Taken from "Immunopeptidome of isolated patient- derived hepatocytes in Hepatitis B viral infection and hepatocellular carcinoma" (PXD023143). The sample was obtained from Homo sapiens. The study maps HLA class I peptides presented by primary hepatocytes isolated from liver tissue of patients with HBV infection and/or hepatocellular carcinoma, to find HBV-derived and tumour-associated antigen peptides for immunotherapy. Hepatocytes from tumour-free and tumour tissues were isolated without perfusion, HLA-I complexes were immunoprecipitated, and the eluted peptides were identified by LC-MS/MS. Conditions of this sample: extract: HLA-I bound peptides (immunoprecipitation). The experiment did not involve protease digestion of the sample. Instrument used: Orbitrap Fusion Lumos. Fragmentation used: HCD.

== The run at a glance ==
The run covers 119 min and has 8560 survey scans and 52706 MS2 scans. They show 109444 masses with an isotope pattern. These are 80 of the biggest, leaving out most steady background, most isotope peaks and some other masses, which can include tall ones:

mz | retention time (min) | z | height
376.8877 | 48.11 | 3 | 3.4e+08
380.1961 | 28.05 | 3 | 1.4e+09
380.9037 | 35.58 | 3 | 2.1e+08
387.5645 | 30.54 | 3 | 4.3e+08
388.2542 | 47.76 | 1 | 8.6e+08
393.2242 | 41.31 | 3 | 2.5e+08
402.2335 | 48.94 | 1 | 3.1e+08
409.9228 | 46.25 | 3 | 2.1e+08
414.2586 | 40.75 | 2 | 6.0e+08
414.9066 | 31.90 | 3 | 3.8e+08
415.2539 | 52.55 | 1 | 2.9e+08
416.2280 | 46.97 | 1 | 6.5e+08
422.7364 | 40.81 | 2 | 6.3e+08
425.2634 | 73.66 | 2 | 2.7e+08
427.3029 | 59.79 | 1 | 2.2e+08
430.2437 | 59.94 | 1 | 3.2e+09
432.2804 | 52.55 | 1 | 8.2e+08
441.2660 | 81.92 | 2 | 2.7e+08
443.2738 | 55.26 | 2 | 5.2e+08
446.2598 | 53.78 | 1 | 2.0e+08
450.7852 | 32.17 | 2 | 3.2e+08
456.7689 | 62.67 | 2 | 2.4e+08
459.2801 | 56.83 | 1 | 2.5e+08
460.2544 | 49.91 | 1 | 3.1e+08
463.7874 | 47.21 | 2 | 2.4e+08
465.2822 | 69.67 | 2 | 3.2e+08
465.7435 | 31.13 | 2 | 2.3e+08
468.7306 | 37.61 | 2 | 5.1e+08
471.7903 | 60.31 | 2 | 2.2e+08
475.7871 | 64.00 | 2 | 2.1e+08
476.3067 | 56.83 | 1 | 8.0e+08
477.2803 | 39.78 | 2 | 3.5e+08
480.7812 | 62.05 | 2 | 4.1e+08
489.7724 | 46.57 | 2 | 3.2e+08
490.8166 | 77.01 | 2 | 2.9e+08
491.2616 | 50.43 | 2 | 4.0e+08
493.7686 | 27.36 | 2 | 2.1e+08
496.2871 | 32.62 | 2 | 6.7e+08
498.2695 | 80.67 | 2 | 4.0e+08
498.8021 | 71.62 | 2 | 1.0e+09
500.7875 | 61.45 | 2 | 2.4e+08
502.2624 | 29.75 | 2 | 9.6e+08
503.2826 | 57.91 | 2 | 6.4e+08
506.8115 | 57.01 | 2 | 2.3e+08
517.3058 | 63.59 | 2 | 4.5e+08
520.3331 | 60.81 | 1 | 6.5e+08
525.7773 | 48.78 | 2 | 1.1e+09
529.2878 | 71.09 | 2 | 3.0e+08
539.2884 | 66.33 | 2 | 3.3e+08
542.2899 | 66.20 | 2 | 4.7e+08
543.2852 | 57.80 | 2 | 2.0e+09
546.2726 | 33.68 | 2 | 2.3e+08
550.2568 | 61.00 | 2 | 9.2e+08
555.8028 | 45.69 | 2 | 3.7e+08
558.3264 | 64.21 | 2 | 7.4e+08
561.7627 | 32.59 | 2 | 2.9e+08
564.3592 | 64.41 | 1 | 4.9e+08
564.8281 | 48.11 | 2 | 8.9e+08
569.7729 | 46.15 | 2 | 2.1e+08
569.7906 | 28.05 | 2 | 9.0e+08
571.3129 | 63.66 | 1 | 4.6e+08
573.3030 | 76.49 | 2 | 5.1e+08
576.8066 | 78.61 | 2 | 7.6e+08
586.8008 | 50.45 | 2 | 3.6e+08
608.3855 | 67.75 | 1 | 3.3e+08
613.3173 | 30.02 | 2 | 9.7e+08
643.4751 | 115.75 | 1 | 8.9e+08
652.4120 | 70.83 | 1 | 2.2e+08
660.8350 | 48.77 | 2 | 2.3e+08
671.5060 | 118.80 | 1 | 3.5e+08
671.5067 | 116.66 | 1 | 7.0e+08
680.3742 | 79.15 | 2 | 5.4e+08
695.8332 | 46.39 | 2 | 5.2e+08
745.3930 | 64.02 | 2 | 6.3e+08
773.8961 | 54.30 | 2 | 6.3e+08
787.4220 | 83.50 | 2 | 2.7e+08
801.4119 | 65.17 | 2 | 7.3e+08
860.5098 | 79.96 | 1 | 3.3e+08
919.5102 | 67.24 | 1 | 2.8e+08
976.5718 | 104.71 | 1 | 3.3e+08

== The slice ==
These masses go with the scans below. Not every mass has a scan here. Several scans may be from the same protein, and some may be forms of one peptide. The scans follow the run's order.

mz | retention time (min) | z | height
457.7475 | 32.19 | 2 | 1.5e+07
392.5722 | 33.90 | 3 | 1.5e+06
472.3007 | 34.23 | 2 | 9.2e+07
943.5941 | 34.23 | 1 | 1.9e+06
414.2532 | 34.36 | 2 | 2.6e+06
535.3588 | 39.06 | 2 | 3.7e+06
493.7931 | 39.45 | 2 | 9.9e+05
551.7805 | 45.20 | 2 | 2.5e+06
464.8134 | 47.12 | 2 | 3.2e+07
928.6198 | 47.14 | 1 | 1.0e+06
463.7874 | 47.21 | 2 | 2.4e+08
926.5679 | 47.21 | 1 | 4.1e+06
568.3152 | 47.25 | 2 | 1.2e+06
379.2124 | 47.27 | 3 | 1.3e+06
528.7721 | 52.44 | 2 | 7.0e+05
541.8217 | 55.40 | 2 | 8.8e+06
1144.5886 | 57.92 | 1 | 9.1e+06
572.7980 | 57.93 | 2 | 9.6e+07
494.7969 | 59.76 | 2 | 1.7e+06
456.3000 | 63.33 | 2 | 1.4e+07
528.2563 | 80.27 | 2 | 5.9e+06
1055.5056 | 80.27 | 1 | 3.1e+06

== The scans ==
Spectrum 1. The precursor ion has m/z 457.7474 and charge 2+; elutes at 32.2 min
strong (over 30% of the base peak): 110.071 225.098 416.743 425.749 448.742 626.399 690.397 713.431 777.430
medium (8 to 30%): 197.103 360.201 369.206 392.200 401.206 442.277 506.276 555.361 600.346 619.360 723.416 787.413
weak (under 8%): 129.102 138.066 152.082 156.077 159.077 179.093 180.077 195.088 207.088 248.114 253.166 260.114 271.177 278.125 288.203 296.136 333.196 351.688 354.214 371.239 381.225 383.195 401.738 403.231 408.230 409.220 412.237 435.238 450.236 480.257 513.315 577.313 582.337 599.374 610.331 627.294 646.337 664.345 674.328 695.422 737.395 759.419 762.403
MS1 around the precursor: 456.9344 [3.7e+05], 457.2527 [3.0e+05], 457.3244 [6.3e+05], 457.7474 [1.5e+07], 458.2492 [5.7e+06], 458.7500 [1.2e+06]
Possible sequences:
* HSALAM[Oxidation]RI (very high)
Identified fragments:
- immonium H, 110.071
- int(SA), 159.077
- a2+, 197.103
- b2-H2O+, 207.088
- b2+, 225.098
- y2-NH3+, 271.177
- b3-H2O+, 278.125
- y2+, 288.203
- b3+, 296.136
- y3-CH4SO+, 371.239
- a4+, 381.225
- b7-H2O++, 383.195
- b7++, 392.200
- b4+, 409.220
- p-CH4SO++, 425.749
- y3+, 435.238
- y4-CH4SO+, 442.277
- p-H2O++, 448.742
- b5+, 480.257
- y4+, 506.276
- y5-CH4SO+, 555.361
- y5+, 619.360
- y6-CH4SO+, 626.399
- b6+, 627.294
- y6+, 690.397
- y7-CH4SO+, 713.431
- y7-H2O+, 759.419
- y7+, 777.430

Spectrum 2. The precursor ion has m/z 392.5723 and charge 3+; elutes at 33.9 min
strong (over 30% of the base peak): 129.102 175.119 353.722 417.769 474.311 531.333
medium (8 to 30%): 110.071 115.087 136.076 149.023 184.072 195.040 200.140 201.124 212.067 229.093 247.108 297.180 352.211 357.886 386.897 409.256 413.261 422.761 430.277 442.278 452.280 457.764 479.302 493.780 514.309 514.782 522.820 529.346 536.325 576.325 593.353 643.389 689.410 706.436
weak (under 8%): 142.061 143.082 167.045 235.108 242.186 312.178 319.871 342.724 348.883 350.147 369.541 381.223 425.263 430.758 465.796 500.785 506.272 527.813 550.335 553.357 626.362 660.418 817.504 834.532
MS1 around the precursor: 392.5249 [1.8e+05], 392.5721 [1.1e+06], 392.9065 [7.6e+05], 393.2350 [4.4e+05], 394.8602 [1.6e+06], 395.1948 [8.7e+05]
Possible sequences:
* NNIKLYVRR (very high)
Identified fragments:
- immonium Y, 136.076
- y1+, 175.119
- b2-NH3+, 212.067
- b2+, 229.093
- int(IK), 242.186
- y4++, 297.180
- y5++, 353.722
- p-NH3+++, 386.897
- y6-NH3++, 409.256
- y3-NH3+, 413.261
- y6++, 417.769
- y7-NH3++, 465.796
- y7++, 474.311
- y8-NH3++, 522.820
- y8++, 531.333
- y4-NH3+, 576.325
- y4+, 593.353
- y5-NH3+, 689.410
- y5+, 706.436
- y6-NH3+, 817.504
- y6+, 834.532

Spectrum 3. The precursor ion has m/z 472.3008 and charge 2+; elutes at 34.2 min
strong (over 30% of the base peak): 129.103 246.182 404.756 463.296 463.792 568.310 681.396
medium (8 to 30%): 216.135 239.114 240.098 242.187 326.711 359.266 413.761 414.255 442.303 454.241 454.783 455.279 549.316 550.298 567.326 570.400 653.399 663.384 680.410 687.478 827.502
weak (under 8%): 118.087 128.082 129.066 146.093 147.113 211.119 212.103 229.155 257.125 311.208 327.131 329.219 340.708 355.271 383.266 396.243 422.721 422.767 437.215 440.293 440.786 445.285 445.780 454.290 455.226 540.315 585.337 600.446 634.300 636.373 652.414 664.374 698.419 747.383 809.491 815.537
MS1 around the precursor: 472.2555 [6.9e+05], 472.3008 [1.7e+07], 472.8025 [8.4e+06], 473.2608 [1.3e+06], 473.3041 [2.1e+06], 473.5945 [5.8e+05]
Possible sequences:
* QQSKILKV (very high)
Identified fragments:
- y1+, 118.087
- int(SK), 216.135
- y2-NH3+, 229.155
- b2-H2O+, 239.114
- b2-NH3+, 240.098
- int(KI), 242.187
- y2+, 246.182
- b2+, 257.125
- int(SKI-H2O), 311.208
- b3-NH3+, 327.131
- int(SKI), 329.219
- b6-H2O++, 340.708
- int(KIL), 355.271
- y3+, 359.266
- b7-H2O++, 404.756
- b7++, 413.761
- int(SKIL), 442.303
- b4-H2O+, 454.241
- b4-NH3+, 455.226
- p-H2O++, 463.296
- p-NH3++, 463.792
- b5-H2O+, 567.326
- b5-NH3+, 568.310
- b5+, 585.337
- y5+, 600.446
- b6-H2O+, 680.410
- b6-NH3+, 681.396
- y6+, 687.478
- b6+, 698.419
- b7-NH3+, 809.491
- y7+, 815.537

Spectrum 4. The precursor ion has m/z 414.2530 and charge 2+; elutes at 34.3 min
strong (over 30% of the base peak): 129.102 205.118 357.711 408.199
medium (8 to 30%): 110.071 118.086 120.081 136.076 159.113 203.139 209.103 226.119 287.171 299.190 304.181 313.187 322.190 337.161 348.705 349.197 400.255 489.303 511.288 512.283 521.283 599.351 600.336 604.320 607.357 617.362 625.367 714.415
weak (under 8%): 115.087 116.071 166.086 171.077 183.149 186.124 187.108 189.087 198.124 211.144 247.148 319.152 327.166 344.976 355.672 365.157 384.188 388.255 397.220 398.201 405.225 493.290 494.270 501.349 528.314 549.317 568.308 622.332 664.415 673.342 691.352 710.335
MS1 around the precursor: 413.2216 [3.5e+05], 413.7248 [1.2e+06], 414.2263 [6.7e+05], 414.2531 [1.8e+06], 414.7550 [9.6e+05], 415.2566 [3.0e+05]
Possible sequences:
* IPQTGKIA (high)
Identified fragments:
- a2+, 183.149
- y2+, 203.139
- b2+, 211.144
- int(TGK), 287.171
- b6-H2O++, 304.181
- b6++, 313.187
- int(PQT), 327.166
- y7-H2O++, 348.705
- y7-NH3++, 349.197
- y7++, 357.711
- int(PQTG), 384.188
- y4+, 388.255
- int(TGKI), 400.255
- y5+, 489.303
- int(PQTGK), 512.283
- y6-H2O+, 599.351
- y6-NH3+, 600.336
- b6-H2O+, 607.357
- y6+, 617.362
- b6+, 625.367
- y7+, 714.415

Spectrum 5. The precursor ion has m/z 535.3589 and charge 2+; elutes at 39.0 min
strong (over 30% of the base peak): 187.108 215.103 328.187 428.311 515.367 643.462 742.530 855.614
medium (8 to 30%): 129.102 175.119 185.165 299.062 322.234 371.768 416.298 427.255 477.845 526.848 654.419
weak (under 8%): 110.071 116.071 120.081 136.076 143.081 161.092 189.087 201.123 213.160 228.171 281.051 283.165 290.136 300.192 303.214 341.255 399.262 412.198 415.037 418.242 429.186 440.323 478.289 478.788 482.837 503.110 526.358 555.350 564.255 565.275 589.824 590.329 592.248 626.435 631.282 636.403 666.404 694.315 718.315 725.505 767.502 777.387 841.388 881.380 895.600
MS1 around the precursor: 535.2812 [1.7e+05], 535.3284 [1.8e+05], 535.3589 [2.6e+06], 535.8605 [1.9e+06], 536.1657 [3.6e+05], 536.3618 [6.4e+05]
Possible sequences:
* DVIVKVIKR (very high)
Identified fragments:
- y1+, 175.119
- int(VI-CO), 185.165
- a2+, 187.108
- int(VI), 213.160
- b2+, 215.103
- int(VK), 228.171
- a3+, 300.192
- y2+, 303.214
- y5++, 322.234
- b3+, 328.187
- int(IVK), 341.255
- y6++, 371.768
- a4+, 399.262
- y3+, 416.298
- b4+, 427.255
- y7++, 428.311
- int(VIVK), 440.323
- y8++, 477.845
- y4+, 515.367
- p-H2O++, 526.358
- p-NH3++, 526.848
- b5+, 555.350
- y5-NH3+, 626.435
- b6-H2O+, 636.403
- y5+, 643.462
- b6+, 654.419
- y6-NH3+, 725.505
- y6+, 742.530
- b7+, 767.502
- y7+, 855.614
- b8+, 895.600

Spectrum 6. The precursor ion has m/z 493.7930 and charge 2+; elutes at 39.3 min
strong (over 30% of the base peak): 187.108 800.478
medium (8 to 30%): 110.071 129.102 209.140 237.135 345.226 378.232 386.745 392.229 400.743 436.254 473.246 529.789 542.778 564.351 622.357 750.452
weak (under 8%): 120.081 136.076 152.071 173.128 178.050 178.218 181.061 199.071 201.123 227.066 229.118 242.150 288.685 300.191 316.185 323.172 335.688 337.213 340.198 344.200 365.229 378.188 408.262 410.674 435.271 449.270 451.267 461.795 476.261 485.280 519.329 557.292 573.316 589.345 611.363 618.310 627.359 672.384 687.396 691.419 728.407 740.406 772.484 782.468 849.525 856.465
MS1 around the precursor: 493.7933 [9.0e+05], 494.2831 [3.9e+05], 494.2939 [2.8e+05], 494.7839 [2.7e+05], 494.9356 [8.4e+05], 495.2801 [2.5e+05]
Possible sequences:
* HVKPPQLPA (very high)
Identified fragments:
- immonium H, 110.071
- y2+, 187.108
- a2+, 209.140
- b2+, 237.135
- int(QL), 242.150
- y3+, 300.191
- int(PPQ), 323.172
- b6-NH3++, 335.688
- b6++, 344.200
- b3+, 365.229
- b7-NH3++, 392.229
- b7++, 400.743
- int(PPQL), 436.254
- b8++, 449.270
- int(KPPQ), 451.267
- p-NH3++, 485.280
- y6+, 622.357
- b6+, 687.396
- y7+, 750.452
- a7+, 772.484
- b7-H2O+, 782.468
- b7+, 800.478
- y8+, 849.525

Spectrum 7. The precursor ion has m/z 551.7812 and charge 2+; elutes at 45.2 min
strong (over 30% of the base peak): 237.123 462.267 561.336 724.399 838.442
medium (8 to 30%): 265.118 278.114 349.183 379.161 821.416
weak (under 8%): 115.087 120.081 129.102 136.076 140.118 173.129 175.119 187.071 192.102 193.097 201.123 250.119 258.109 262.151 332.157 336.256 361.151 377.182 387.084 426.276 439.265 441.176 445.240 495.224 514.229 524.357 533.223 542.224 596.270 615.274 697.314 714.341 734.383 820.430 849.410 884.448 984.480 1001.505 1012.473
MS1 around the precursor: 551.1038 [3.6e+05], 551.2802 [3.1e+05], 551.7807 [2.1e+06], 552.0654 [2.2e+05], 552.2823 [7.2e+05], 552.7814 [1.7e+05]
Possible sequences:
* TYNYVISSR (very high)
Identified fragments:
- immonium Y, 136.076
- int(IS-CO), 173.129
- y1+, 175.119
- int(IS), 201.123
- a2+, 237.123
- int(YN-CO), 250.119
- y2+, 262.151
- b2+, 265.118
- int(YN), 278.114
- y3-NH3+, 332.157
- y3+, 349.183
- b3-H2O+, 361.151
- int(NYV), 377.182
- b3+, 379.161
- int(YNY), 441.176
- y4-NH3+, 445.240
- y4+, 462.267
- a4+, 514.229
- b4+, 542.224
- y5+, 561.336
- y6+, 724.399
- y7-H2O+, 820.430
- y7-NH3+, 821.416
- y7+, 838.442
- y8-NH3+, 984.480
- y8+, 1001.505

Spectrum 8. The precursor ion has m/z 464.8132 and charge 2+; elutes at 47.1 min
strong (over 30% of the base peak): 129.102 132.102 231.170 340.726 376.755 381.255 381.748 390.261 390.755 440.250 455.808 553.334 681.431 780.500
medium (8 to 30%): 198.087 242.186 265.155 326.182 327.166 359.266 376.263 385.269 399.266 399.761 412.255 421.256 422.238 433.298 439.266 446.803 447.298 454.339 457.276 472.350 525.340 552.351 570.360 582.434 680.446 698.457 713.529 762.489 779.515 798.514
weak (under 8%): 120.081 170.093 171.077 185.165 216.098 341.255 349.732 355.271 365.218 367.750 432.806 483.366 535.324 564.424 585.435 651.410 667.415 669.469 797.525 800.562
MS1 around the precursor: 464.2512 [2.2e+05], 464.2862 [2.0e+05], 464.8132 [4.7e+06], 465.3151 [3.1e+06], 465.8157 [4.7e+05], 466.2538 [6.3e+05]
Possible sequences:
* QSKILKVI (very high)
Identified fragments:
- y1+, 132.102
- b2-H2O+, 198.087
- b2+, 216.098
- y2+, 231.170
- int(KI), 242.186
- b3-H2O+, 326.182
- b3-NH3+, 327.166
- b6-H2O++, 340.726
- y3-H2O+, 341.255
- b6++, 349.732
- int(KIL), 355.271
- y3+, 359.266
- b7-H2O++, 390.261
- b7-NH3++, 390.755
- b7++, 399.266
- b4-H2O+, 439.266
- b4-NH3+, 440.250
- y4-H2O+, 454.339
- p-H2O++, 455.808
- b4+, 457.276
- y4+, 472.350
- int(KILK), 483.366
- b5-H2O+, 552.351
- b5-NH3+, 553.334
- b5+, 570.360
- y5+, 585.435
- b6-H2O+, 680.446
- b6-NH3+, 681.431
- b6+, 698.457
- y6+, 713.529
- b7-H2O+, 779.515
- b7-NH3+, 780.500
- b7+, 797.525
- y7+, 800.562

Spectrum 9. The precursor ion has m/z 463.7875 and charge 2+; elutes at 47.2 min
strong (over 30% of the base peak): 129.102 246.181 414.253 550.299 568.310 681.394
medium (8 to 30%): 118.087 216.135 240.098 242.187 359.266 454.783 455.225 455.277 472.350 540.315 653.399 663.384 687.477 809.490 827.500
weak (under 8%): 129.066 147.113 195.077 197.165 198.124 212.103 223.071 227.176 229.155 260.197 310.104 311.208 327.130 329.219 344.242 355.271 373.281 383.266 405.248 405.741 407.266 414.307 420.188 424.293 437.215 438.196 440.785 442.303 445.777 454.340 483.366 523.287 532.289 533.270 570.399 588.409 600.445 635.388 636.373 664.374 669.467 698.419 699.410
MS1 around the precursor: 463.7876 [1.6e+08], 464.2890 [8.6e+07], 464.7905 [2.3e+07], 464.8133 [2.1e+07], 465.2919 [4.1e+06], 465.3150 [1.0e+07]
Relative to scan 3, the neutral mass is about 17.03 Da lighter. The peaks in common include scan 3's y1+, y2+, y3+, y5+ and y6+. Moved by the same mass, divided by the ion's charge: that scan's b2+ to 240.098, b5+ to 568.310, b6+ to 681.394, b7++ to 405.248.
Possible sequences:
* [Gln->pyro-Glu]-QQSKILKV (very high)
Identified fragments:
- y1+, 118.087
- int(SK-H2O), 198.124
- a2+, 212.103
- int(SK), 216.135
- b2-NH3+, 223.071
- int(IL), 227.176
- y2-NH3+, 229.155
- b2+, 240.098
- int(KI), 242.187
- y2+, 246.181
- b3-NH3+, 310.104
- int(SKI-H2O), 311.208
- b3+, 327.130
- int(SKI), 329.219
- y6++, 344.242
- int(KIL), 355.271
- y3+, 359.266
- b7++, 405.248
- b4-H2O+, 437.215
- b4-NH3+, 438.196
- int(SKIL), 442.303
- y4-H2O+, 454.340
- p-H2O++, 454.783
- b4+, 455.225
- p-NH3++, 455.277
- y4+, 472.350
- int(KILK), 483.366
- a5+, 540.315
- b5-H2O+, 550.299
- b5+, 568.310
- y5+, 600.445
- a6+, 653.399
- b6-H2O+, 663.384
- b6-NH3+, 664.374
- y6-H2O+, 669.467
- b6+, 681.394
- y6+, 687.477
- b7+, 809.490

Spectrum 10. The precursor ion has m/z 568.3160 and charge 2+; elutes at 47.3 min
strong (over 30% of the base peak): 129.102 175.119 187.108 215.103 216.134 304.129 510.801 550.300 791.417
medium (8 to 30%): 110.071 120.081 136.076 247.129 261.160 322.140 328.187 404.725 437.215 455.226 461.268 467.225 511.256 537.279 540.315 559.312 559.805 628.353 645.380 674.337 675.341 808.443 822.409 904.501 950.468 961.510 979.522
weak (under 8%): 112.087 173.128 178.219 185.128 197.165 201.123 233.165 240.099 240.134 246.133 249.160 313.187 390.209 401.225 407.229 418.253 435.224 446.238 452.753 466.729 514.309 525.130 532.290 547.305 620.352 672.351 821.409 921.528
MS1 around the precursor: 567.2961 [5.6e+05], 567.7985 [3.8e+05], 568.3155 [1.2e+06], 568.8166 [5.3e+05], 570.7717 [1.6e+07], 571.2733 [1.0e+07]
Possible sequences:
* DVLYNISRR (very high)
Identified fragments:
- immonium R-NH3, 112.087
- immonium Y, 136.076
- int(IS-CO), 173.128
- y1+, 175.119
- a2+, 187.108
- int(IS), 201.123
- b2+, 215.103
- b3+, 328.187
- y3-NH3+, 401.225
- y6++, 404.725
- y3+, 418.253
- y7-NH3++, 452.753
- y7++, 461.268
- y8++, 510.801
- y4-NH3+, 514.309
- p-H2O++, 559.312
- p-NH3++, 559.805
- y5-NH3+, 628.353
- y5+, 645.380
- y6-NH3+, 791.417
- y6+, 808.443
- y7-NH3+, 904.501
- y7+, 921.528
- b8+, 961.510

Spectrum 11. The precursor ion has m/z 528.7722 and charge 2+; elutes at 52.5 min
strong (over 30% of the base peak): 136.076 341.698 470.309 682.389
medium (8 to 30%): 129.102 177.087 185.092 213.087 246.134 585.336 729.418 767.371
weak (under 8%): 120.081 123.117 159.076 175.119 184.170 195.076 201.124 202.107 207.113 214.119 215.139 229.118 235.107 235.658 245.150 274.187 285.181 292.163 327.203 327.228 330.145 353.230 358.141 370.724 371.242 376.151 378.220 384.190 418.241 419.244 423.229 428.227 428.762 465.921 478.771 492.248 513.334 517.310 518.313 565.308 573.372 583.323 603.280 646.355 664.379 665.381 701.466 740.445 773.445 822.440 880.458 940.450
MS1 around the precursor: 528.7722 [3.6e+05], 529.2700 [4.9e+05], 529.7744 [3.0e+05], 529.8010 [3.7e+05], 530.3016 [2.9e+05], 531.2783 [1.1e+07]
Possible sequences:
* YAKEFQLSA (high)
Identified fragments:
- immonium F, 120.081
- immonium Y, 136.076
- y2-H2O+, 159.076
- y2+, 177.087
- a2+, 207.113
- b2+, 235.107
- b6++, 384.190
- b4+, 492.248
- y5+, 565.308
- b6+, 767.371
- y7+, 822.440
- b7+, 880.458

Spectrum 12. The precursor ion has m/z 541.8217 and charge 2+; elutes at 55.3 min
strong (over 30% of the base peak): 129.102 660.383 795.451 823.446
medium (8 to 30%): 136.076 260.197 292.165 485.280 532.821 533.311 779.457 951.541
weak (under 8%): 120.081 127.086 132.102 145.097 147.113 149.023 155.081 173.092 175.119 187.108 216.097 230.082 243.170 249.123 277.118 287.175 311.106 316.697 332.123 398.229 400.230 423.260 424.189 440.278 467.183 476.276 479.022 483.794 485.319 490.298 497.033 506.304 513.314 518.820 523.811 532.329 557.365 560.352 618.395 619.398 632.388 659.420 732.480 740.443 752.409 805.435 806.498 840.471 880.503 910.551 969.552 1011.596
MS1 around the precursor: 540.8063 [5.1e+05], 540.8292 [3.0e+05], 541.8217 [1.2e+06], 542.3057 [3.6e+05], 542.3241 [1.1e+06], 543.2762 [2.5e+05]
Possible sequences:
* ATARIFYKL (very high)
Identified fragments:
- immonium F, 120.081
- y1+, 132.102
- immonium Y, 136.076
- a2+, 145.097
- b2-H2O+, 155.081
- b2+, 173.092
- y2-NH3+, 243.170
- y2+, 260.197
- int(YK), 292.165
- b4+, 400.230
- y3+, 423.260
- b8++, 476.276
- a5+, 485.319
- y8++, 506.304
- b5+, 513.314
- p-H2O++, 532.821
- p-NH3++, 533.311
- a6+, 632.388
- b6+, 660.383
- a7+, 795.451
- b7-H2O+, 805.435
- b7+, 823.446
- y7+, 910.551
- b8+, 951.541
- y8+, 1011.596

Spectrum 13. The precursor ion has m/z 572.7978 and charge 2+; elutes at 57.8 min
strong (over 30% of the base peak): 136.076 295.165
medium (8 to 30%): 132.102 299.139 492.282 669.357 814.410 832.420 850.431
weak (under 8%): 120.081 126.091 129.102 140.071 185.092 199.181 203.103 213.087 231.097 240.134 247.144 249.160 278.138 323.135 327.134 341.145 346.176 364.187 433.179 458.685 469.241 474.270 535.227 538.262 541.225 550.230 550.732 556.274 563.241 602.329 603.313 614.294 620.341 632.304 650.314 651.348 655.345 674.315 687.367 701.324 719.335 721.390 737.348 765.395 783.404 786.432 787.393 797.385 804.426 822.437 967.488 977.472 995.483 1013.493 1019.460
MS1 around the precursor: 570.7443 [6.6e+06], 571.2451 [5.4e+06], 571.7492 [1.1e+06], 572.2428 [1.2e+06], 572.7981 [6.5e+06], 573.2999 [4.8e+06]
Possible sequences:
* ETQKSIYYI (very high)
Identified fragments:
- y1+, 132.102
- immonium Y, 136.076
- a2+, 203.103
- b2-H2O+, 213.087
- b2+, 231.097
- y2+, 295.165
- int(YY-CO), 299.139
- int(YY), 327.134
- b3-H2O+, 341.145
- int(SIY-H2O), 346.176
- int(SIY), 364.187
- b4-H2O+, 469.241
- int(KSIY), 492.282
- b5-H2O+, 556.274
- b6-H2O+, 669.357
- b6+, 687.367
- y6+, 786.432
- a7+, 822.437
- b7-H2O+, 832.420
- b7+, 850.431
- b8-H2O+, 995.483
- b8+, 1013.493

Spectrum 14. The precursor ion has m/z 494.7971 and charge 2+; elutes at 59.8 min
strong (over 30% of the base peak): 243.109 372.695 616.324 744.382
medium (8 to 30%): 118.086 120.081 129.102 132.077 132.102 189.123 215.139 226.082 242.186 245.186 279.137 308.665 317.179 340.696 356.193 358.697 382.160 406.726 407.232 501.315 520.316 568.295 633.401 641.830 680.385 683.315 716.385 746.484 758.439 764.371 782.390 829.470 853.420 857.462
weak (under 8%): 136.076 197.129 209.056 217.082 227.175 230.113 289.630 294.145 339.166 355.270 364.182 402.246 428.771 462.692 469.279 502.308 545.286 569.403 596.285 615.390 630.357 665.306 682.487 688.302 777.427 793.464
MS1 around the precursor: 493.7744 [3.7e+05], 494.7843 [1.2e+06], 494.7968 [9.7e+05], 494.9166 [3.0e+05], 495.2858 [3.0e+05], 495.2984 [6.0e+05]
Possible sequences:
* NQILLKM[Oxidation]I (very high)
Identified fragments:
- y1+, 132.102
- y2-CH4SO+, 215.139
- b2-NH3+, 226.082
- b2+, 243.109
- y2+, 279.137
- b3-NH3+, 339.166
- int(LLK), 355.270
- b3+, 356.193
- y3+, 407.232
- b4+, 469.279
- y4-H2O+, 502.308
- y4+, 520.316
- y5-CH4SO+, 569.403
- y5+, 633.401
- y6-CH4SO+, 682.487
- y6+, 746.484

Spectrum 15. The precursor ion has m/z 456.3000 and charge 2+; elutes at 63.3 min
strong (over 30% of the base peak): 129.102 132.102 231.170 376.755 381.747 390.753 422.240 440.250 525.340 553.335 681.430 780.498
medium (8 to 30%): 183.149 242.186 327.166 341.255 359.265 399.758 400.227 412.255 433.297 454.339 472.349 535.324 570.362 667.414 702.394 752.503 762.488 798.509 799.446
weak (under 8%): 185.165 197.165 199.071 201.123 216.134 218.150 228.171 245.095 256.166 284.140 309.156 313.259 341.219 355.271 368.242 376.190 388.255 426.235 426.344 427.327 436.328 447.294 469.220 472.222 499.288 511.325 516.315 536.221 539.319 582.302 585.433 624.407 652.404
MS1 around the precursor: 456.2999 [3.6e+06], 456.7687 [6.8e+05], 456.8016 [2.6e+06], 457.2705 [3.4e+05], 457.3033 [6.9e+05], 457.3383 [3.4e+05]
Compared with scan 8, the neutral mass is about 17.03 Da lighter. Shared peaks include that scan's y1+, y2+, y3+, y4+ and y5+. Moved by the same mass, divided by the ion's charge: that scan's b2+ to 199.071, b4+ to 440.250, b5+ to 553.335, b6+ to 681.430, b6++ to 341.219.
Possible sequences:
* [Gln->pyro-Glu]-QSKILKVI (very high)
Identified fragments:
- y1+, 132.102
- b2+, 199.071
- int(SK), 216.134
- int(KV), 228.171
- y2+, 231.170
- int(KI), 242.186
- b3-H2O+, 309.156
- b3+, 327.166
- b6++, 341.219
- y3-H2O+, 341.255
- int(KIL), 355.271
- y3+, 359.265
- b7-H2O++, 381.747
- b7++, 390.753
- a4+, 412.255
- b4-H2O+, 422.240
- b4+, 440.250
- p-H2O++, 447.294
- y4-H2O+, 454.339
- y4+, 472.349
- a5+, 525.340
- b5-H2O+, 535.324
- b5+, 553.335
- y5+, 585.433
- b6+, 681.430
- a7+, 752.503
- b7-H2O+, 762.488
- b7+, 780.498

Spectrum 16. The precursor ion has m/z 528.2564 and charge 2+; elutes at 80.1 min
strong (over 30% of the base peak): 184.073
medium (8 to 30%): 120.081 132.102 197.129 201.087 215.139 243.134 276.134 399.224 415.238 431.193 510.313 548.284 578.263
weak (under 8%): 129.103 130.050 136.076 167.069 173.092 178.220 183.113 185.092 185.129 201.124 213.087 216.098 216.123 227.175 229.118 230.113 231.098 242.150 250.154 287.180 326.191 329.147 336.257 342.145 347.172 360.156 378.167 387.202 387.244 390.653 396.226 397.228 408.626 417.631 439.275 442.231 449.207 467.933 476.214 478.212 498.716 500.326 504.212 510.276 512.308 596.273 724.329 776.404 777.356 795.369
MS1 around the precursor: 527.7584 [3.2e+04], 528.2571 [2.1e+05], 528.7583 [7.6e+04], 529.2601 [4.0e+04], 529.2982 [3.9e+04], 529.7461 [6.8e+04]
Possible sequences:
* ETFAFQAEI (very high)
Identified fragments:
- immonium F, 120.081
- y1+, 132.102
- b2-H2O+, 213.087
- b2+, 231.098
- y2-H2O+, 243.134
- int(QAE), 329.147
- int(AFQ), 347.172
- b3-H2O+, 360.156
- b3+, 378.167
- b4-H2O+, 431.193
- y4-H2O+, 442.231
- b4+, 449.207
- int(FQAE), 476.214
- b5-H2O+, 578.263
- b5+, 596.273
- b6+, 724.329
- b7-H2O+, 777.356
- b7+, 795.369

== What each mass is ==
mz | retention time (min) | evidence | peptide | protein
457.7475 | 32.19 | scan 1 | HSALAM[Oxidation]RI | DNASE1L3
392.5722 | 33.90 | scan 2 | NNIKLYVRR | HSP90AB1 (or a close relative)
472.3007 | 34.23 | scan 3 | QQSKILKV | HSP90AB1 (or a close relative)
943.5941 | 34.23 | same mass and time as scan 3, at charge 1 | QQSKILKV | HSP90AB1 (or a close relative)
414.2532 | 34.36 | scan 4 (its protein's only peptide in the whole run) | IPQTGKIA | NFYB (rests on one peptide)
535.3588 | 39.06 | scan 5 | DVIVKVIKR | DNASE1L3
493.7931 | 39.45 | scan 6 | HVKPPQLPA | EPHX1
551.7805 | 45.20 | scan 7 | TYNYVISSR | DNASE1L3
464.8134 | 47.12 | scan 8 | QSKILKVI | HSP90AB1 (or a close relative)
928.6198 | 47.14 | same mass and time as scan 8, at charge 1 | QSKILKVI | HSP90AB1 (or a close relative)
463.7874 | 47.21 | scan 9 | [Gln->pyro-Glu]-QQSKILKV | HSP90AB1 (or a close relative)
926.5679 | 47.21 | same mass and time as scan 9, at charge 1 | [Gln->pyro-Glu]-QQSKILKV | HSP90AB1 (or a close relative)
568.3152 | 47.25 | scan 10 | DVLYNISRR | TRANK1
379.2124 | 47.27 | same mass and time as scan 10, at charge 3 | DVLYNISRR | TRANK1
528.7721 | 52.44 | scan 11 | YAKEFQLSA | TRANK1
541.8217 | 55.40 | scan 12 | ATARIFYKL | EPHX1
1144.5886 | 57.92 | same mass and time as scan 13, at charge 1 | ETQKSIYYI | HSP90AB1
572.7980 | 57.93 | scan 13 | ETQKSIYYI | HSP90AB1
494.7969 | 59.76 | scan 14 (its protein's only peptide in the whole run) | NQILLKM[Oxidation]I | ZBTB40 (rests on one peptide)
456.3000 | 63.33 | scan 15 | [Gln->pyro-Glu]-QSKILKVI | HSP90AB1 (or a close relative)
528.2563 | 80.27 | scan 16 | ETFAFQAEI | HSP90AB1 (or a close relative)
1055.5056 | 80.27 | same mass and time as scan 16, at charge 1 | ETFAFQAEI | HSP90AB1 (or a close relative)

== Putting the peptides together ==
- Scans 1, 5 and 7: 3 peptides of Deoxyribonuclease gamma (DNASE1L3, Q13609). These scans cover residues 16-23, 43-51 and 84-92 of its 305 residues.
- Scans 2, 3, 8, 9, 13, 15 and 16: 5 peptides of Heat shock protein HSP 90-beta (HSP90AB1, P08238). These scans cover residues 13-21, 351-359, 396-404 and 478-486 of its 724 residues. 4 of the peptides could also come from a close relative.
- Scans 6 and 12: 2 peptides of Epoxide hydrolase 1 (EPHX1, P07099). These scans cover residues 129-137 and 203-211 of its 455 residues.
- Scans 10 and 11: 2 peptides of TPR and ankyrin repeat-containing protein 1 (TRANK1, O15050). These scans cover residues 1368-1376 and 1779-1787 of its 2925 residues.